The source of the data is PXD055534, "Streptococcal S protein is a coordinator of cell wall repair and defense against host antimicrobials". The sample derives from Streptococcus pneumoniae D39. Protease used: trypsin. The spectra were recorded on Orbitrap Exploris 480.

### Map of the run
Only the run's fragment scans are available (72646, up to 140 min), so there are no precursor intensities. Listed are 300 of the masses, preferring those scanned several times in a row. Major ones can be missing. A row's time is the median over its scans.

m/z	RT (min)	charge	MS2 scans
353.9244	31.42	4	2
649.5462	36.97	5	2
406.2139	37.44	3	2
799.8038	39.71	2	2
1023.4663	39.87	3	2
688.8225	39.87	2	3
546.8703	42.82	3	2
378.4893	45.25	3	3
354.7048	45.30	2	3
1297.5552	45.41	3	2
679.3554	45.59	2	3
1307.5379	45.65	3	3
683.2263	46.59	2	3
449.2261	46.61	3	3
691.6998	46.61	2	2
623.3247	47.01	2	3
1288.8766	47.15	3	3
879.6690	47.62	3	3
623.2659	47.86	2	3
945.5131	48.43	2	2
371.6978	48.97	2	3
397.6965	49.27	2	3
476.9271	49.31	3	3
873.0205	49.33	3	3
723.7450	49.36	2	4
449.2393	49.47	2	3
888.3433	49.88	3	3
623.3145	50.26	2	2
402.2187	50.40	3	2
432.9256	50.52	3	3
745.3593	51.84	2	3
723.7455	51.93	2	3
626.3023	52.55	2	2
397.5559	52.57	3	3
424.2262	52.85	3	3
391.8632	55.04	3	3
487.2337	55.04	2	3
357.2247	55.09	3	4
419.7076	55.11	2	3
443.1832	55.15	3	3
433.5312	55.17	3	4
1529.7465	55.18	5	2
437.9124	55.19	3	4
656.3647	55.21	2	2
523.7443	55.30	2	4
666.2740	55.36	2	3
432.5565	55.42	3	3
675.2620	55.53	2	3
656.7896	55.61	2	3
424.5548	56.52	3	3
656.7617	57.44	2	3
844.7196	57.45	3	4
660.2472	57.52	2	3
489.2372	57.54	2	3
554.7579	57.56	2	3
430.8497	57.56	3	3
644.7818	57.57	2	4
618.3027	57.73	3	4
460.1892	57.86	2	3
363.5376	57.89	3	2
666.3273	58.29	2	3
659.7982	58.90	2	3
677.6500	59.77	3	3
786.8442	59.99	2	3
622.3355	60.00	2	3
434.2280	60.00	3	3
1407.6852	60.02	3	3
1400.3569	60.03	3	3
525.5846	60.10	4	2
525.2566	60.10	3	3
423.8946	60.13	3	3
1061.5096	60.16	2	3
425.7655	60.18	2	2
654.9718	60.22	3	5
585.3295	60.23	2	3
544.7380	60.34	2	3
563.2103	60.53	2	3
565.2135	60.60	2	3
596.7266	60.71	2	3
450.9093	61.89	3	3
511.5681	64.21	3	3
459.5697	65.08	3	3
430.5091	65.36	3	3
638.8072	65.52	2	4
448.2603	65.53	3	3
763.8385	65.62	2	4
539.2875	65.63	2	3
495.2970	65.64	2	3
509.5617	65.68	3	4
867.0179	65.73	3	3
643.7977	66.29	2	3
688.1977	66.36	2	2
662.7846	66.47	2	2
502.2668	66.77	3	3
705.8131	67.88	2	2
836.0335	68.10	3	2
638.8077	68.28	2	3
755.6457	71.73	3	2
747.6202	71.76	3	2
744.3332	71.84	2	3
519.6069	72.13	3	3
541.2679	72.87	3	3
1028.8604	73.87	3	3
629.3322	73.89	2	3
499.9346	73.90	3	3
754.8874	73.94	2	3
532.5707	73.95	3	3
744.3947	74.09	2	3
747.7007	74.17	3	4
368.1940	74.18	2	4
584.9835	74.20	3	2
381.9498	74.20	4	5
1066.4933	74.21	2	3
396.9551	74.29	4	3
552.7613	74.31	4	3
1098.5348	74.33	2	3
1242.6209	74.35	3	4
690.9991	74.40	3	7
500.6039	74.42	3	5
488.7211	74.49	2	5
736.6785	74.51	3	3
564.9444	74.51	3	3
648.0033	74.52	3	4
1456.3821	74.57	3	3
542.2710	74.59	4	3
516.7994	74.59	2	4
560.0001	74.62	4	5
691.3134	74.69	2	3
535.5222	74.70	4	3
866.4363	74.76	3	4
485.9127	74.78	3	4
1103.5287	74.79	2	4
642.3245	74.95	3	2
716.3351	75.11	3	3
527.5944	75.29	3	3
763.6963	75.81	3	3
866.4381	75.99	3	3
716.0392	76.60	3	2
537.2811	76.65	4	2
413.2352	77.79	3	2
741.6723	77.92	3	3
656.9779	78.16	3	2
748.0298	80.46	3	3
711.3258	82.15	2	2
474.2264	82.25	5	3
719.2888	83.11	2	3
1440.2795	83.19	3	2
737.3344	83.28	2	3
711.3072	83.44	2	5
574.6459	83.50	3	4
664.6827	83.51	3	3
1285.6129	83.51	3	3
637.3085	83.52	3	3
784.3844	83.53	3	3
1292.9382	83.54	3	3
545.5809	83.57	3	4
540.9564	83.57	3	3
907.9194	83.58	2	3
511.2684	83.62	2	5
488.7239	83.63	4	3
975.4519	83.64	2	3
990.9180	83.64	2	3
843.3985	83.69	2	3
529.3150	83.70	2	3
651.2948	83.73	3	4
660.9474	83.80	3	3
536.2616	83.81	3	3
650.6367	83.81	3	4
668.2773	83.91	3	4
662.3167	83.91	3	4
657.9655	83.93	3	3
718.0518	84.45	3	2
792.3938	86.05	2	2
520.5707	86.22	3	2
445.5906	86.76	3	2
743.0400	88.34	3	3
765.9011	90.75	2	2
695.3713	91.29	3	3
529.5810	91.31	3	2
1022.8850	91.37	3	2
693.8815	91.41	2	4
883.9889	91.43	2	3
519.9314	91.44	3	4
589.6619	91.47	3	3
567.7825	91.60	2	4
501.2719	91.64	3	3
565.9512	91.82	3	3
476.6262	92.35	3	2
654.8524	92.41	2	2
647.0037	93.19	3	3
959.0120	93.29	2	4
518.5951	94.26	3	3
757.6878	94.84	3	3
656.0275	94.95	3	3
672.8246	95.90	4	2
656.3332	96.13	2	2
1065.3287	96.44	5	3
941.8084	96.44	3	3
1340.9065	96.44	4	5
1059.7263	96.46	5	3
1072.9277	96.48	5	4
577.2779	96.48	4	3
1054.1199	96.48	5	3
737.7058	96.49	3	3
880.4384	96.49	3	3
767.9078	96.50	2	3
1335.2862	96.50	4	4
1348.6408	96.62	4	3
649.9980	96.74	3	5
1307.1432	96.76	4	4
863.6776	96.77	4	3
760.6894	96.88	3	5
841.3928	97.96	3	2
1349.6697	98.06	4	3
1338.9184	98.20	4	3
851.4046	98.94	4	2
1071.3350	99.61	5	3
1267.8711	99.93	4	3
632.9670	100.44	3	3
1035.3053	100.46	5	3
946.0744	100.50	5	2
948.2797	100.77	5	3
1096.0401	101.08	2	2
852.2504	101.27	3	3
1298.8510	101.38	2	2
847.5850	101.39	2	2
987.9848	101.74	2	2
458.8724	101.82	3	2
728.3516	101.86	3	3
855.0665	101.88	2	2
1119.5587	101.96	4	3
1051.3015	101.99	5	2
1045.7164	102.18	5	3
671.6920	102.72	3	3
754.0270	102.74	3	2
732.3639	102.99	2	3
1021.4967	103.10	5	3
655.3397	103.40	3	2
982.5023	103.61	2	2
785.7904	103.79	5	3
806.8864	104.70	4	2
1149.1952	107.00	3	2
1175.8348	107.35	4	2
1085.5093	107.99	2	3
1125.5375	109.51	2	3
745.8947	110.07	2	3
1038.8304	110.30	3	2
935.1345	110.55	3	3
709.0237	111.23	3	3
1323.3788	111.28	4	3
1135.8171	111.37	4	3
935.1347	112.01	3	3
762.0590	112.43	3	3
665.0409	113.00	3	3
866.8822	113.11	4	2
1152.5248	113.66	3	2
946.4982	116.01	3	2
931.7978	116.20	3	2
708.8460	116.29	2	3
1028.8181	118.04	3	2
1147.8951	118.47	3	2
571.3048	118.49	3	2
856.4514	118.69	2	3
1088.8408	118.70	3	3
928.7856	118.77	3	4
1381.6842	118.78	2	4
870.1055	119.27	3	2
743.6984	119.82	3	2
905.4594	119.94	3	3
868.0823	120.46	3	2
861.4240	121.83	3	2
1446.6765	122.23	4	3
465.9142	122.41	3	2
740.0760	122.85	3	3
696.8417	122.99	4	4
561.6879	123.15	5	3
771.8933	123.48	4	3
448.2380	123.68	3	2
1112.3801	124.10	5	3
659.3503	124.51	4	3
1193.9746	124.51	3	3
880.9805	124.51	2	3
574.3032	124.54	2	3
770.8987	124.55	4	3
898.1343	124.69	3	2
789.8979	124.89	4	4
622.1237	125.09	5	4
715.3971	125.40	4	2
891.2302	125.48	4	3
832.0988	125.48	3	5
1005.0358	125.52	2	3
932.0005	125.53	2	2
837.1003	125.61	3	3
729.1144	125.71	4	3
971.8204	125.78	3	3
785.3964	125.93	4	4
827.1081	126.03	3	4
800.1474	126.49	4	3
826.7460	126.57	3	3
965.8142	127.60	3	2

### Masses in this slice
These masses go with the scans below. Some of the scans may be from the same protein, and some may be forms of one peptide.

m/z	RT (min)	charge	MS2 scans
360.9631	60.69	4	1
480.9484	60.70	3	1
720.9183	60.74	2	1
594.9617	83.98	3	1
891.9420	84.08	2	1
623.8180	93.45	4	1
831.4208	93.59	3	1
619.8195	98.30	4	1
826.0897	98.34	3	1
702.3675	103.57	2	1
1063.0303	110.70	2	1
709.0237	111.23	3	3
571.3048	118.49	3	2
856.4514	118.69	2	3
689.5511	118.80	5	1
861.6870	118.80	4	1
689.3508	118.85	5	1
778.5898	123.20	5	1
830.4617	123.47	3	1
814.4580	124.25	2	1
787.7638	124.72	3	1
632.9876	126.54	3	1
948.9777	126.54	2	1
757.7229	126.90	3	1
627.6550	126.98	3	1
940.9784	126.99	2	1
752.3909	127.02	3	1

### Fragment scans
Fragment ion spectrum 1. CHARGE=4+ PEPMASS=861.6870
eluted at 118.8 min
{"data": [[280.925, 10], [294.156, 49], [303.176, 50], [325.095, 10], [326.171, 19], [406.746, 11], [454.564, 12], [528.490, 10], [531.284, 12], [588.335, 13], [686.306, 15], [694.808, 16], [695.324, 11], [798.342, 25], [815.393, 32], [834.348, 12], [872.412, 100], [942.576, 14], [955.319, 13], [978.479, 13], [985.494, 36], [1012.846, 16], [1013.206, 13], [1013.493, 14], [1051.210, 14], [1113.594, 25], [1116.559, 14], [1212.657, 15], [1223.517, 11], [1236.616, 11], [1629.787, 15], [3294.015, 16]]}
Peptide: VGHIGMYRDEETLQPVEYLVKLPEDIDQR as its M+1 isotope
How sure: 0.90
Identified fragments: 872.412 -> y7, 303.176 -> y2, 294.156 -> b3, 985.494 -> y8, 815.393 -> b14^2, 1113.594 -> y9, 326.171 -> int. PVE, 1012.846 -> y25^3, 694.808 -> b12^2, 1212.657 -> y10, 686.306 -> b12-NH3^2, 1629.787 -> b14, 531.284 -> y4

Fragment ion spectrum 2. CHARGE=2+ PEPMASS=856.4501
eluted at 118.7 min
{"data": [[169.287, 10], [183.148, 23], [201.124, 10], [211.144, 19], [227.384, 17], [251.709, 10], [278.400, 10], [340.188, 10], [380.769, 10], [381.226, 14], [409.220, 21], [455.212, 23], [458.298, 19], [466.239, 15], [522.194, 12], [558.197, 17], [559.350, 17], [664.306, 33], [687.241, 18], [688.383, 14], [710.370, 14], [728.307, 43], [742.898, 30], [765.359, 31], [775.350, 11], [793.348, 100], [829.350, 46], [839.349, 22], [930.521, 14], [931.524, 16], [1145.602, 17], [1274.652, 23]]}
Peptide: DLPLEDVEIETPITK
How sure: 0.90
Identified fragments: 458.298 -> y4, 559.350 -> y5, 931.524 -> y8+i, 930.521 -> y8, 688.383 -> y6, 201.124 -> a2

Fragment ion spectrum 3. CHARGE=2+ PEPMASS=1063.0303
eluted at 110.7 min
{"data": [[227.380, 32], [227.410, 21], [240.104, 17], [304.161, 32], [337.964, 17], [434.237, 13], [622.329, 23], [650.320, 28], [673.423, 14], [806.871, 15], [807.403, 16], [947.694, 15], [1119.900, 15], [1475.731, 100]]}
Peptide: ALQEAHPDVEIFTAALDER
How sure: 0.60
Identified fragments: 1475.731 -> y13, 304.161 -> y2, 650.320 -> b6, 622.329 -> a6

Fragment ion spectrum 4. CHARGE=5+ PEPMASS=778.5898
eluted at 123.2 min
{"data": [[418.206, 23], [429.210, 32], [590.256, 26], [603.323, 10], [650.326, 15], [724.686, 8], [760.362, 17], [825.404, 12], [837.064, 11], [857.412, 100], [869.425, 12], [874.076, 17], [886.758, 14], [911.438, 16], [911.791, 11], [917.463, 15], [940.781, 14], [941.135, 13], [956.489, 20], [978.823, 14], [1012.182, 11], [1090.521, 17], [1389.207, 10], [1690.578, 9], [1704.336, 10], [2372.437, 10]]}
Peptide: ALQEAHPDVEIFTAALDERLNEHGYIVPGLGDAGDR
How sure: 0.90
Identified fragments: 857.412 -> y9, 429.210 -> y9^2, 590.256 -> y6, 418.206 -> y4, 956.489 -> y10, 1090.521 -> b10, 760.362 -> y8, 650.326 -> b6

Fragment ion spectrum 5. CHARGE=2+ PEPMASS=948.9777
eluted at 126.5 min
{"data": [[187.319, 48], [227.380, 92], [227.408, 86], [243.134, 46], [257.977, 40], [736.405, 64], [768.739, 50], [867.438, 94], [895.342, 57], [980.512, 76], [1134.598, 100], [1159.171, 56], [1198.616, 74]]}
Peptide: ELVDEIAM[+15.9949]LMGYEVLR
How sure: 0.90
Identified fragments: 1134.598 -> y10-CH4SO, 867.438 -> y7, 980.512 -> y8, 1198.616 -> y10, 736.405 -> y6, 243.134 -> b2

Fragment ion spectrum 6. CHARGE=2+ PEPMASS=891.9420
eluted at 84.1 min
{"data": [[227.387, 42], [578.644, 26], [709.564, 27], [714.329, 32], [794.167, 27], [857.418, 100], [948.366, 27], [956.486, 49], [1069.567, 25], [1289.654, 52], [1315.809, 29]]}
Peptide: LNEHGYIVPGLGDAGDR
How sure: 0.90
Identified fragments: 857.418 -> y9, 1289.654 -> y13, 956.486 -> y10, 714.329 -> b6, 1069.567 -> y11

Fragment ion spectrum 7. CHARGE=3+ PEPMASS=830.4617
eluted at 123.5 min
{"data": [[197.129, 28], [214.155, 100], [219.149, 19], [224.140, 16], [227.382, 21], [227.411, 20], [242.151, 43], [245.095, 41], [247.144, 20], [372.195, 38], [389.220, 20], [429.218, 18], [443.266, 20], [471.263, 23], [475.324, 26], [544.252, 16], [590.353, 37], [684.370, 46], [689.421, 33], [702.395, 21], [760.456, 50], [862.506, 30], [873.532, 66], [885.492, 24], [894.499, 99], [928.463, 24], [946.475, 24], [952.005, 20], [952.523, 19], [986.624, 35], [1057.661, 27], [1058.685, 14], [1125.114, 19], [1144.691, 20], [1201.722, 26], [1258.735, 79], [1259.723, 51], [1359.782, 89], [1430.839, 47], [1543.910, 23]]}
Peptide: QIFVVDPM[+15.9949]LATGGSAILAVDSLKK
How sure: 0.99
Identified fragments: 214.155 -> a2, 894.499 -> y18^2, 1359.782 -> y14, 1258.735 -> y13, 873.532 -> y8, 760.456 -> y7, 1430.839 -> y15, 684.370 -> b6-H2O, 242.151 -> b2, 245.095 -> int. PM[+15.9949], 372.195 -> b3-NH3, 590.353 -> y5, 986.624 -> y9, 689.421 -> y6, 862.506 -> y18-CH4SO^2, 1057.661 -> y10, 1201.722 -> y12, 475.324 -> y4, 928.463 -> b8-H2O, 946.475 -> b8, 885.492 -> y18-H2O^2, 1543.910 -> y16, 471.263 -> b4-NH3, 702.395 -> b6, 247.144 -> int. FV, 1144.691 -> y11, 952.005 -> y19^2, 389.220 -> b3, 219.149 -> int. FV-CO, 429.218 -> int. PM[+15.9949]LA, 224.140 -> b2-H2O

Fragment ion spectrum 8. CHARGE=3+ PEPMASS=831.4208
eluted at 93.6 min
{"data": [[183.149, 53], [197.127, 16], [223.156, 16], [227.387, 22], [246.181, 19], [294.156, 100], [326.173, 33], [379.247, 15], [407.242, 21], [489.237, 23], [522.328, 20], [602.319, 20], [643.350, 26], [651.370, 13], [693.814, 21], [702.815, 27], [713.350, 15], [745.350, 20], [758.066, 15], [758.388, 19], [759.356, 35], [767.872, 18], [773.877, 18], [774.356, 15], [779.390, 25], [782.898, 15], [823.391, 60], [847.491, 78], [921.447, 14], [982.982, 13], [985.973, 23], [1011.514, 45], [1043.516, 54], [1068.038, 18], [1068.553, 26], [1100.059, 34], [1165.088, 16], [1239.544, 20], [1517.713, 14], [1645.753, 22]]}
Peptide: VGHIGM[+15.9949]YRDEETLQPVEYLVK
How sure: 0.90
Identified fragments: 294.156 -> b3, 847.491 -> y7, 823.391 -> b14^2, 1043.516 -> y17^2, 1011.514 -> y17-CH4SO^2, 759.356 -> b13^2, 1100.059 -> y18^2, 326.173 -> int. PVE, 702.815 -> b12^2, 779.390 -> y19^3, 985.973 -> b17^2, 489.237 -> int. PVEY, 1645.753 -> b14, 407.242 -> b4, 693.814 -> b12-H2O^2, 522.328 -> y4, 602.319 -> int. PVEYL, 246.181 -> y2, 197.127 -> int. PV, 379.247 -> a4, 774.356 -> b7, 921.447 -> b16^2, 1517.713 -> b13, 651.370 -> y5

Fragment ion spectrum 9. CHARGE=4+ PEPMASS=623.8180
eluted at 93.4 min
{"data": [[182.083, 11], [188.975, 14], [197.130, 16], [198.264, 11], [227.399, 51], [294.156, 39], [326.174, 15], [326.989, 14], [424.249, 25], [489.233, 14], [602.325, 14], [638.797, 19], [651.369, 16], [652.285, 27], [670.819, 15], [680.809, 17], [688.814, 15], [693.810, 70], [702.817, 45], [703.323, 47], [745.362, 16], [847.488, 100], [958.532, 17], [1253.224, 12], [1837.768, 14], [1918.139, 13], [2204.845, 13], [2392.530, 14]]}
The same neutral mass as scan 8, at another charge and at about the same time. Shared peaks include that scan's b3, b12^2, y5 and y7.
Peptide: VGHIGM[+15.9949]YRDEETLQPVEYLVK
How sure: 0.90
Identified fragments: 847.488 -> y7, 693.810 -> b12-H2O^2, 703.323 -> b12^2+i, 702.817 -> b12^2, 294.156 -> b3, 652.285 -> b11^2, 424.249 -> y7^2, 958.532 -> y8-NH3, 651.369 -> y5, 489.233 -> int. PVEY

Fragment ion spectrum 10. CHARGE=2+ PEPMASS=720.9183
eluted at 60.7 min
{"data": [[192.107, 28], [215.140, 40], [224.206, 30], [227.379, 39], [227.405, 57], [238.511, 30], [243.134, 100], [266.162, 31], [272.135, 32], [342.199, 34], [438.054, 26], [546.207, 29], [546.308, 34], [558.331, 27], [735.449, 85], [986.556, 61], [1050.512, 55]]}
Peptide: IEVINHPLIQHK
How sure: 0.90
Identified fragments: 243.134 -> b2, 735.449 -> y6, 986.556 -> y8, 215.140 -> a2, 342.199 -> b3, 266.162 -> y2-H2O

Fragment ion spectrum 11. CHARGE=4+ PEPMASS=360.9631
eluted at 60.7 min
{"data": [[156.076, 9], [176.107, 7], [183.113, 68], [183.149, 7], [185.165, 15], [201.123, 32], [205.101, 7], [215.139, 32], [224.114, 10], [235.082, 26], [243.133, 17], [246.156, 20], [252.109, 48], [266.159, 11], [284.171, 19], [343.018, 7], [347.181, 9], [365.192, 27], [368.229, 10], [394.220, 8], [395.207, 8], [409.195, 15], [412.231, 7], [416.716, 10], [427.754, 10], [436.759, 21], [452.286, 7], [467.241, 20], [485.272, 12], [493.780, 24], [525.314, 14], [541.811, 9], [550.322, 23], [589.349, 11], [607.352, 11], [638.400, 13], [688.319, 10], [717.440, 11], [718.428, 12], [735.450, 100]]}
Peptide: IEVINHPLIQHK
How sure: 0.99
Identified fragments: 735.450 -> y6, 252.109 -> int. NH, 215.139 -> a2, 365.192 -> int. INH, 493.780 -> y8^2, 550.322 -> y9^2, 436.759 -> y7^2, 284.171 -> y2, 243.133 -> b2, 525.314 -> y4, 638.400 -> y5, 718.428 -> y6-NH3, 266.159 -> y2-H2O, 589.349 -> int. PLIQH, 224.114 -> int. NH-CO, 368.229 -> y6^2, 541.811 -> y9-NH3^2, 394.220 -> y3-H2O, 395.207 -> y3-NH3, 412.231 -> y3, 452.286 -> int. PLIQ

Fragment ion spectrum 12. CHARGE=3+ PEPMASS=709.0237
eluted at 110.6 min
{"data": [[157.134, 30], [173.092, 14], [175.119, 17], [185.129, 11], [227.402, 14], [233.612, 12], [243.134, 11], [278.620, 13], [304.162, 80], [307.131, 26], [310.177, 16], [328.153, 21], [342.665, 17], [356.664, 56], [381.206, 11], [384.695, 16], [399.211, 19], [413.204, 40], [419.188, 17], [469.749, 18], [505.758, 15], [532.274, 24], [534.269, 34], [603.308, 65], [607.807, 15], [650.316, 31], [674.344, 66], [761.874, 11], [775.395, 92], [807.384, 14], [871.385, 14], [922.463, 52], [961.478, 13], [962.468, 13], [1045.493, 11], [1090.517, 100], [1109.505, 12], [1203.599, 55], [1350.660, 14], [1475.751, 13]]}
Peptide: ALQEAHPDVEIFTAALDER
How sure: 0.99
Identified fragments: 1090.517 -> b10, 775.395 -> y7, 304.162 -> y2, 674.344 -> y6, 603.308 -> y5, 1203.599 -> b11, 922.463 -> y8, 650.316 -> b6, 157.134 -> a2, 532.274 -> y4, 175.119 -> y1, 419.188 -> y3, 1350.660 -> b12, 173.092 -> int. TA, 1475.751 -> y13, 961.478 -> b9, 962.468 -> y17-NH3^2, 185.129 -> b2, 761.874 -> b14^2, 243.134 -> int. EI

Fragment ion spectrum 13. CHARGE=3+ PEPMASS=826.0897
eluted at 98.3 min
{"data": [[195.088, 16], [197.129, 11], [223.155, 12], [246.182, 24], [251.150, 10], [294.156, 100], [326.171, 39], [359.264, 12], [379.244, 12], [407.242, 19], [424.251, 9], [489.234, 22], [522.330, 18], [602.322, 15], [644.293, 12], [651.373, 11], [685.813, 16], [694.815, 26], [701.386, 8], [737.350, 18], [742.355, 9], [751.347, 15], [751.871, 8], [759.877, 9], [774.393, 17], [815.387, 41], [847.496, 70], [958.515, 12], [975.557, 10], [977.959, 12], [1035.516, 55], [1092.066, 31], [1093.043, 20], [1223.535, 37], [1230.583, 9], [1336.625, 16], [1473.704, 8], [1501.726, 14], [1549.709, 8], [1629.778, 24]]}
Against scan 8, the neutral mass is about 15.99 Da lighter. Shared peaks include that scan's b3, b4, y2, y4, y5 and y7. Moved by the same mass, divided by the ion's charge: scan 8's b12^2 to 694.815, b13 to 1501.726, b13^2 to 751.347, b14 to 1629.778, b14^2 to 815.387.
Peptide: VGHIGMYRDEETLQPVEYLVK
How sure: 0.99
Identified fragments: 294.156 -> b3, 847.496 -> y7, 1035.516 -> y17^2, 815.387 -> b14^2, 326.171 -> int. PVE, 1092.066 -> y18^2, 694.815 -> b12^2, 1629.778 -> b14, 246.182 -> y2, 489.234 -> int. PVEY, 407.242 -> b4, 522.330 -> y4, 195.088 -> int. GH, 685.813 -> b12-H2O^2, 602.322 -> int. PVEYL, 751.347 -> b13^2, 1501.726 -> b13, 379.244 -> a4, 359.264 -> y3, 977.959 -> b17^2, 223.155 -> int. HI-CO, 644.293 -> b11^2, 958.515 -> y8-NH3, 651.373 -> y5, 197.129 -> int. PV, 251.150 -> int. HI, 975.557 -> y8, 424.251 -> y7^2, 742.355 -> b13-H2O^2, 701.386 -> int. PVEYLV

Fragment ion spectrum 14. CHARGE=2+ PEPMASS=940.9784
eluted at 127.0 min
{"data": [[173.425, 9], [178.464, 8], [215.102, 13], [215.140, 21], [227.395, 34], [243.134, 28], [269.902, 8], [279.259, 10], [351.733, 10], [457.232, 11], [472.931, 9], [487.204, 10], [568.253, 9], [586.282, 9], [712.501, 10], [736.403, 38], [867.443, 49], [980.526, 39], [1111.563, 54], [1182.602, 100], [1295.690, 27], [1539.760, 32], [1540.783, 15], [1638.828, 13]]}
Compared with scan 5, the neutral mass is about 16.00 Da lighter. The peaks in common include scan 5's b2, y6, y7 and y8. Shifted by that mass: that scan's y10 to 1182.602.
Peptide: ELVDEIAMLMGYEVLR
How sure: 0.99
Identified fragments: 1182.602 -> y10, 1111.563 -> y9, 867.443 -> y7, 980.526 -> y8, 736.403 -> y6, 1539.760 -> y13, 243.134 -> b2, 1295.690 -> y11, 215.140 -> a2, 1638.828 -> y14, 215.102 -> int. VD, 457.232 -> b4, 586.282 -> b5

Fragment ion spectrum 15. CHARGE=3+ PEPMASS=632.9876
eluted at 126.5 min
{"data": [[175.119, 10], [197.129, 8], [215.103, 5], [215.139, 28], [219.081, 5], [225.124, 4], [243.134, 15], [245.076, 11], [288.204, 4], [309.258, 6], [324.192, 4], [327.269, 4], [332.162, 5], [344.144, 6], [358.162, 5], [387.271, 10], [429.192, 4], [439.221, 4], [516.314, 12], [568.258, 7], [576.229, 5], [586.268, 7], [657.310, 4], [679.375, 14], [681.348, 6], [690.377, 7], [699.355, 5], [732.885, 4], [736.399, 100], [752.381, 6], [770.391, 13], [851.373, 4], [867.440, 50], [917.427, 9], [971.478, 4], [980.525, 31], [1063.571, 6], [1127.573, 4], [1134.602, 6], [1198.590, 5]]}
Same neutral mass as scan 5, at another charge and at about the same time. Shared peaks include that scan's b2, y6, y7, y8 and y10.
Peptide: ELVDEIAM[+15.9949]LMGYEVLR
How sure: 0.99
Identified fragments: 736.399 -> y6, 867.440 -> y7, 980.525 -> y8, 215.139 -> a2, 243.134 -> b2, 679.375 -> y5, 770.391 -> b7, 516.314 -> y4, 245.076 -> int. DE, 387.271 -> y3, 175.119 -> y1, 917.427 -> b8, 586.268 -> b5, 568.258 -> b5-H2O, 752.381 -> b7-H2O, 344.144 -> int. VDE, 681.348 -> b6-H2O, 1134.602 -> y10-CH4SO, 332.162 -> int. IAM[+15.9949], 358.162 -> int. DEI, 1198.590 -> y10, 219.081 -> int. AM[+15.9949], 215.103 -> int. VD, 699.355 -> b6, 288.204 -> y2, 225.124 -> b2-H2O, 324.192 -> b3-H2O, 439.221 -> b4-H2O

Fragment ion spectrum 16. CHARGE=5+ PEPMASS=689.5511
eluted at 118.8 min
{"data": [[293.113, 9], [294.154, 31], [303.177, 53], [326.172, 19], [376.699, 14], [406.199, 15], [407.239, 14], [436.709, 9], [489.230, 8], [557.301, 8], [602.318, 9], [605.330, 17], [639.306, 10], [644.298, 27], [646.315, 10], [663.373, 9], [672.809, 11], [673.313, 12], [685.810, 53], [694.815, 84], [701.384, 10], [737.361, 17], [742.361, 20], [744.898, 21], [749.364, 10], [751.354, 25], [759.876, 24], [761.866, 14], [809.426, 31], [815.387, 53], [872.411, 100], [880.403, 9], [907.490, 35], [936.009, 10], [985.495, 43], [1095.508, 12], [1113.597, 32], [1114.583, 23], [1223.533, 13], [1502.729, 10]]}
Peptide: VGHIGMYRDEETLQPVEYLVKLPEDIDQR as its M+1 isotope
How sure: 0.99
Identified fragments: 872.411 -> y7, 694.815 -> b12^2, 303.177 -> y2, 685.810 -> b12-H2O^2, 815.387 -> b14^2, 985.495 -> y8, 907.490 -> y15^2, 1113.597 -> y9, 294.154 -> b3, 809.426 -> y13^2, 644.298 -> b11^2, 751.354 -> b13^2, 744.898 -> y12^2, 742.361 -> b13-H2O^2, 326.172 -> int. PVE, 605.330 -> y15^3, 406.199 -> int. EYL, 407.239 -> b4, 701.384 -> int. PVEYLV, 646.315 -> y5, 293.113 -> int. EY, 663.373 -> y11^2, 436.709 -> y7^2, 602.318 -> int. PVEYL, 557.301 -> y9^2, 489.230 -> int. PVEY

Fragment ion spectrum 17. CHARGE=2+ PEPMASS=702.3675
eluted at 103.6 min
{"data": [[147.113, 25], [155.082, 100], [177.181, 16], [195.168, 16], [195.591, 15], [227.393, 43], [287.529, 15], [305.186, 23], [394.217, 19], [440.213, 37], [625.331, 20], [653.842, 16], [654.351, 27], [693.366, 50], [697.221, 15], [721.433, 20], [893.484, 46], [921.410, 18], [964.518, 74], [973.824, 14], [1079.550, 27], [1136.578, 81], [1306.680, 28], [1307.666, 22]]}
Peptide: PGLGDAGDRLFGTK
How sure: 0.99
Identified fragments: 155.082 -> b2, 1136.578 -> y11, 964.518 -> y9, 693.366 -> parent-H2O^2, 893.484 -> y8, 440.213 -> b5, 1306.680 -> y13, 1079.550 -> y10, 147.113 -> y1, 305.186 -> y3, 625.331 -> y12^2, 721.433 -> y6, 653.842 -> y13^2

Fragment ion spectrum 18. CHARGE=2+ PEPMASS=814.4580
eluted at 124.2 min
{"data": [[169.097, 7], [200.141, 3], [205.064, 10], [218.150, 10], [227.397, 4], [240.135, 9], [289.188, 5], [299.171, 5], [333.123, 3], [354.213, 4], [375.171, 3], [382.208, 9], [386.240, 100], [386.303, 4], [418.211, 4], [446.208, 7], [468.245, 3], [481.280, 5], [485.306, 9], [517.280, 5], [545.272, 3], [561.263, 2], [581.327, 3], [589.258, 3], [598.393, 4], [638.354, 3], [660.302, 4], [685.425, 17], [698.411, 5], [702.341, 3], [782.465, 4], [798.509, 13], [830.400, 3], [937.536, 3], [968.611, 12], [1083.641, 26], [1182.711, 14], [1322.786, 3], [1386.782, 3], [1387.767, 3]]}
Peptide: AGIGM[+15.9949]VDGLLSLVPAAK
How sure: 0.99
Identified fragments: 386.240 -> y4, 1083.641 -> y11, 685.425 -> y7, 1182.711 -> y12, 798.509 -> y8, 968.611 -> y10, 205.064 -> int. GM[+15.9949], 218.150 -> y2, 485.306 -> y5, 240.135 -> int. PAA, 382.208 -> b5-CH4SO, 169.097 -> int. PA, 446.208 -> b5, 481.280 -> b6-CH4SO, 299.171 -> b4, 517.280 -> a6, 289.188 -> y3, 598.393 -> y6, 660.302 -> b7, 418.211 -> a5, 830.400 -> b9, 200.141 -> y2-H2O, 545.272 -> b6, 375.171 -> int. GIGM[+15.9949]

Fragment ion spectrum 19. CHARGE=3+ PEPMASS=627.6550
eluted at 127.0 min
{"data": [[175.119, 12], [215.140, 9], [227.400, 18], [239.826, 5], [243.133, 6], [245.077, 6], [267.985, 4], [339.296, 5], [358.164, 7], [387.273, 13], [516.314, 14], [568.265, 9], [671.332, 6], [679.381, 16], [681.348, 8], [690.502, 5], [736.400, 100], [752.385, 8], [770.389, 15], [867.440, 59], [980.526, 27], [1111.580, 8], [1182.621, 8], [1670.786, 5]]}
Same neutral mass as scan 14, in a different charge state and at about the same time. The peaks in common include that scan's b2, y6, y7 and y8.
Peptide: ELVDEIAMLMGYEVLR
How sure: 0.99
Identified fragments: 736.400 -> y6, 867.440 -> y7, 980.526 -> y8, 679.381 -> y5, 770.389 -> b7, 516.314 -> y4, 387.273 -> y3, 175.119 -> y1, 568.265 -> b5-H2O, 215.140 -> a2, 752.385 -> b7-H2O, 681.348 -> b6-H2O, 358.164 -> int. DEI, 245.077 -> int. DE, 243.133 -> b2

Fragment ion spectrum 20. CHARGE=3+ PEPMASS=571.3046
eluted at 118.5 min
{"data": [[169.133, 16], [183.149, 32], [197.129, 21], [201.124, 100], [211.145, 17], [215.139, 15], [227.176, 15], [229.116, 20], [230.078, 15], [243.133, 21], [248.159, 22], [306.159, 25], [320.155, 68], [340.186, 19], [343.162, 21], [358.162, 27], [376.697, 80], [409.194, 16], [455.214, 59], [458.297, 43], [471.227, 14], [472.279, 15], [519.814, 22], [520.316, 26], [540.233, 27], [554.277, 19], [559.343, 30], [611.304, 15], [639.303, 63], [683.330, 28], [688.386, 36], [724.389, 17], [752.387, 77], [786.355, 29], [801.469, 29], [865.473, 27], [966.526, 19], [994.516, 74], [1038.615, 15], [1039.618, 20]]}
The same neutral mass as scan 2, at another charge and at about the same time. Shared peaks include that scan's y4, y5 and y6.
Peptide: DLPLEDVEIETPITK
How sure: 0.99
Identified fragments: 201.124 -> a2, 455.214 -> int. PLED, 458.297 -> y4, 688.386 -> y6, 559.343 -> y5, 801.469 -> y7, 683.330 -> b6, 358.162 -> int. LED, 248.159 -> y2, 229.116 -> b2, 340.186 -> int. PLE, 554.277 -> int. PLEDV

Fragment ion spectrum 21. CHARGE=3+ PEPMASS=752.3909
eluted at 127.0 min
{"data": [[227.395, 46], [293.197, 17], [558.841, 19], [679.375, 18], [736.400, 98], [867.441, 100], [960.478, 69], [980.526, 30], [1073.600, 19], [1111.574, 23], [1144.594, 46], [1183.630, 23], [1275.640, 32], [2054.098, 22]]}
Relative to scan 19, the neutral mass is about 374.21 Da heavier. Recurring here: that scan's y5, y6, y7 and y8. Moved by the same mass: scan 19's b7 to 1144.594 (b10 here).
Peptide: AFRELVDEIAMLMGYEVLR
How sure: 0.90
Identified fragments: 867.441 -> y7, 736.400 -> y6, 960.478 -> b8, 1144.594 -> b10, 1275.640 -> b11, 980.526 -> y8, 1111.574 -> y9, 679.375 -> y5

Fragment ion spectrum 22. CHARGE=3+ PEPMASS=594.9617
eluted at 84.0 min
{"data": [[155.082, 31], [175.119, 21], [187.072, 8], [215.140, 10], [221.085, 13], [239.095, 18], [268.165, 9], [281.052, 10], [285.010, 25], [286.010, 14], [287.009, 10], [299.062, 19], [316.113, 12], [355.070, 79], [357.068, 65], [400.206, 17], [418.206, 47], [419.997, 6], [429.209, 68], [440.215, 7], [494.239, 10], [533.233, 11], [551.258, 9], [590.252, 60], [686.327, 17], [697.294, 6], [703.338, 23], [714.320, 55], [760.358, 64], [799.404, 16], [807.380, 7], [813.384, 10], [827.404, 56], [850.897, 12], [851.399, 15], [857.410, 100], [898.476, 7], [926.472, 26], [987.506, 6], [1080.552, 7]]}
Compared with scan 4, this peptide measures about 2106.05 Da lighter. The peaks in common include scan 4's y4, y6, y8, y9 and y9^2.
Peptide: LNEHGYIVPGLGDAGDR
How sure: 0.99
Identified fragments: 857.410 -> y9, 429.209 -> y9^2, 760.358 -> y8, 590.252 -> y6, 827.404 -> b7, 714.320 -> b6, 418.206 -> y4, 155.082 -> int. PG, 926.472 -> b8, 703.338 -> y7, 175.119 -> y1, 686.327 -> a6, 799.404 -> a7, 533.233 -> y5, 494.239 -> b4, 551.258 -> b5, 268.165 -> int. PGL, 187.072 -> int. DA, 898.476 -> a8, 1080.552 -> b10, 440.215 -> int. PGLGD, 697.294 -> b6-NH3

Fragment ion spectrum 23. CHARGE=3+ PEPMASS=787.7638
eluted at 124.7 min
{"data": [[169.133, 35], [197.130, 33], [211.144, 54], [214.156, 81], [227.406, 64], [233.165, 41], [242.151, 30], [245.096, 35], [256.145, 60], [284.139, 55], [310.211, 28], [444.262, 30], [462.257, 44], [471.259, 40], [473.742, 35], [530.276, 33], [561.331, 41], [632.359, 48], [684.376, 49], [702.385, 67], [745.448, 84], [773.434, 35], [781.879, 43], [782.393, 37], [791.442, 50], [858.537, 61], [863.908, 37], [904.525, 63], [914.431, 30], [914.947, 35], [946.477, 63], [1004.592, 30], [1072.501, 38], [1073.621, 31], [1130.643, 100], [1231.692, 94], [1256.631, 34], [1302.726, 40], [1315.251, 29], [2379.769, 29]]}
Relative to scan 7, this peptide measures about 128.09 Da lighter. Shared peaks include that scan's b2, b6 and b8. Moved by the same mass: scan 7's y5 to 462.257 (y4 here), y6 to 561.331 (y5 here), y7 to 632.359 (y6 here), y8 to 745.448 (y7 here), y9 to 858.537 (y8 here).
Peptide: QIFVVDPM[+15.9949]LATGGSAILAVDSLK
How sure: 0.99
Identified fragments: 1130.643 -> y12, 1231.692 -> y13, 745.448 -> y7, 214.156 -> a2, 702.385 -> b6, 946.477 -> b8, 858.537 -> y8, 684.376 -> b6-H2O, 632.359 -> y6, 462.257 -> y4, 561.331 -> y5, 1302.726 -> y14, 471.259 -> b4-NH3, 245.096 -> int. PM[+15.9949], 1073.621 -> y11, 242.151 -> b2

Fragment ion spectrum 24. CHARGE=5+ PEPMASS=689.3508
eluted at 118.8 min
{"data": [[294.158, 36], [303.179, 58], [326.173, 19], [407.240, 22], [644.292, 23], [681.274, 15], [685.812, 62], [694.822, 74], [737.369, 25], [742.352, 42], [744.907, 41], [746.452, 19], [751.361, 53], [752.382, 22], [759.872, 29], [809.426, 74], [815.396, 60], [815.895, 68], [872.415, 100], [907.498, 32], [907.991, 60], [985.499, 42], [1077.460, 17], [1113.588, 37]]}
Against scan 13, this peptide measures about 966.47 Da heavier. The peaks in common include that scan's b3, b4, b11^2, b12^2, b13^2 and b14^2. Moved by the same mass, divided by the ion's charge: scan 13's y7^2 to 907.498 (y15^2 here).
Peptide: VGHIGMYRDEETLQPVEYLVKLPEDIDQR
How sure: 0.90
Identified fragments: 872.415 -> y7, 809.426 -> y13^2, 694.822 -> b12^2, 815.895 -> b14^2+i, 685.812 -> b12-H2O^2, 815.396 -> b14^2, 303.179 -> y2, 751.361 -> b13^2, 985.499 -> y8, 742.352 -> b13-H2O^2, 744.907 -> y12^2, 1113.588 -> y9, 294.158 -> b3, 907.498 -> y15^2, 644.292 -> b11^2, 407.240 -> b4, 326.173 -> int. PVE

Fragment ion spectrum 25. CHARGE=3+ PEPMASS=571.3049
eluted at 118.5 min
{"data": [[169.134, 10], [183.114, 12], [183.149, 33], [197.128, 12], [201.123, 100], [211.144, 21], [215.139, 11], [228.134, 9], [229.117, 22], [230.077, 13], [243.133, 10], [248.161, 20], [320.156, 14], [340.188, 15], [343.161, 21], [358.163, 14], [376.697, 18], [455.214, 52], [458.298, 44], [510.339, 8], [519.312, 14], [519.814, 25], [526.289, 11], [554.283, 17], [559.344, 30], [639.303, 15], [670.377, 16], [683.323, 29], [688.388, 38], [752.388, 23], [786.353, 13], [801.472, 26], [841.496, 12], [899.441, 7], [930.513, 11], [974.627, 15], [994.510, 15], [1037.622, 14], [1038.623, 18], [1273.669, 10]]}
Same precursor as scan 20 and at about the same time. Shared peaks include scan 20's b2, b6, y2, y4, y5, y6 and y7.
Peptide: DLPLEDVEIETPITK
How sure: 0.99
Identified fragments: 201.123 -> a2, 455.214 -> int. PLED, 458.298 -> y4, 688.388 -> y6, 183.149 -> int. LP-CO, 559.344 -> y5, 683.323 -> b6, 801.472 -> y7, 229.117 -> b2, 211.144 -> int. LP, 248.161 -> y2, 554.283 -> int. PLEDV, 670.377 -> y6-H2O, 340.188 -> int. PLE, 358.163 -> int. LED, 197.128 -> int. IT-H2O, 930.513 -> y8, 215.139 -> int. IT, 243.133 -> int. LE
Likely interfering peptide: INDLTDPVM[+15.9949]LAHLLK, charge 3, m/z 570.32; its peaks: 228.134 -> b2, 343.161 -> b3, 510.339 -> y4, 841.496 -> y7, 1037.622 -> y9

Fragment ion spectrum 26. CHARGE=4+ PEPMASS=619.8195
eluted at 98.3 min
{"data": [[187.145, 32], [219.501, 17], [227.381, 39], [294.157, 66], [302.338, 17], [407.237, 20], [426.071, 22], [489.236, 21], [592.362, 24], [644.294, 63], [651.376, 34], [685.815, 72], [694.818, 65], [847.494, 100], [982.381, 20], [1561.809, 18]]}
The same neutral mass as scan 13, in a different charge state and at about the same time. The peaks in common include scan 13's b3, b4, b11^2, b12^2, y5 and y7.
Peptide: VGHIGMYRDEETLQPVEYLVK
How sure: 0.90
Identified fragments: 847.494 -> y7, 685.815 -> b12-H2O^2, 294.157 -> b3, 694.818 -> b12^2, 644.294 -> b11^2, 651.376 -> y5, 489.236 -> int. PVEY, 407.237 -> b4

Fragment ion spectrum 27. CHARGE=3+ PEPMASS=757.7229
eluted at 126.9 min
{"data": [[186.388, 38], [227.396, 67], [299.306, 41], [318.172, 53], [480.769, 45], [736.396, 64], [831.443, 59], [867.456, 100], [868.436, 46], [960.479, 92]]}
Peptide: AFRELVDEIAMLM[+15.9949]GYEVLR
How sure: 0.30
Other possibilities: AFRELVDEIAM[+15.9949]LMGYEVLR, probability 0.30
Identified fragments (first sequence): 960.479 -> b8, 736.396 -> y6, 831.443 -> b7

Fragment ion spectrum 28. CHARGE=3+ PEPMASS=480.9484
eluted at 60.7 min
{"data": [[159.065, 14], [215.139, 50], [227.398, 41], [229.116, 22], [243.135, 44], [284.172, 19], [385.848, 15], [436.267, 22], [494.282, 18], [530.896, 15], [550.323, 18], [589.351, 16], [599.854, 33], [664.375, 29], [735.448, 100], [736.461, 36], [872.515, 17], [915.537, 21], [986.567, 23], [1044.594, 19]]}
The same neutral mass as scan 11, in a different charge state and at about the same time. The peaks in common include that scan's b2, y2, y6 and y9^2.
Peptide: IEVINHPLIQHK
How sure: 0.99
Identified fragments: 735.448 -> y6, 215.139 -> a2, 243.135 -> b2, 599.854 -> y10^2, 664.375 -> y11^2, 986.567 -> y8, 229.116 -> int. EV, 284.172 -> y2, 550.323 -> y9^2, 872.515 -> y7

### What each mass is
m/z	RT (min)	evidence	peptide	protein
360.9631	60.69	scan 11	IEVINHPLIQHK	upp
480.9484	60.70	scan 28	IEVINHPLIQHK	upp
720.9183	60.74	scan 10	IEVINHPLIQHK	upp
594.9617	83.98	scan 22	LNEHGYIVPGLGDAGDR	upp
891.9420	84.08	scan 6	LNEHGYIVPGLGDAGDR	upp
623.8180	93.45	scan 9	VGHIGM[+15.9949]YRDEETLQPVEYLVK	upp
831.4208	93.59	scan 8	VGHIGM[+15.9949]YRDEETLQPVEYLVK	upp
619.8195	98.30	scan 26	VGHIGMYRDEETLQPVEYLVK	upp
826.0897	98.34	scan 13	VGHIGMYRDEETLQPVEYLVK	upp
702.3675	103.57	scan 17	PGLGDAGDRLFGTK	upp
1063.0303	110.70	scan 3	ALQEAHPDVEIFTAALDER (uncertain)	upp, if the peptide is right
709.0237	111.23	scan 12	ALQEAHPDVEIFTAALDER	upp
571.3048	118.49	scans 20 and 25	DLPLEDVEIETPITK	upp
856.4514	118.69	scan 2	DLPLEDVEIETPITK	upp
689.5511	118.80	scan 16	VGHIGMYRDEETLQPVEYLVKLPEDIDQR as its M+1 isotope	upp
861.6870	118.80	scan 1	VGHIGMYRDEETLQPVEYLVKLPEDIDQR as its M+1 isotope	upp
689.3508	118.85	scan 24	VGHIGMYRDEETLQPVEYLVKLPEDIDQR	upp
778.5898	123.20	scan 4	ALQEAHPDVEIFTAALDERLNEHGYIVPGLGDAGDR	upp
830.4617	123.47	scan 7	QIFVVDPM[+15.9949]LATGGSAILAVDSLKK	upp
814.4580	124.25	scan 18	AGIGM[+15.9949]VDGLLSLVPAAK	upp
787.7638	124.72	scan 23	QIFVVDPM[+15.9949]LATGGSAILAVDSLK	upp
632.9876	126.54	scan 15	ELVDEIAM[+15.9949]LMGYEVLR	upp
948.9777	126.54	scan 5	ELVDEIAM[+15.9949]LMGYEVLR	upp
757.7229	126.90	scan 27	AFRELVDEIAMLM[+15.9949]GYEVLR (only a guess)	upp, if the peptide is right
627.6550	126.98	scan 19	ELVDEIAMLMGYEVLR	upp
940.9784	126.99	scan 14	ELVDEIAMLMGYEVLR	upp
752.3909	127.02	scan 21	AFRELVDEIAMLMGYEVLR	upp

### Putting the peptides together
- Scans 1, 2, 4, 5, 6, 7, 8, 9, 10, 11, 12, 13, 14, 15, 16, 17, 18, 19, 20, 21, 22, 23, 24, 25, 26 and 28: 13 peptides of Uracil phosphoribosyltransferase (upp, Q8DQI3). These scans cover residues 4-15, 28-61, 80-149 and 169-209 of its 209 residues. Scans 3 and 27 may belong here too.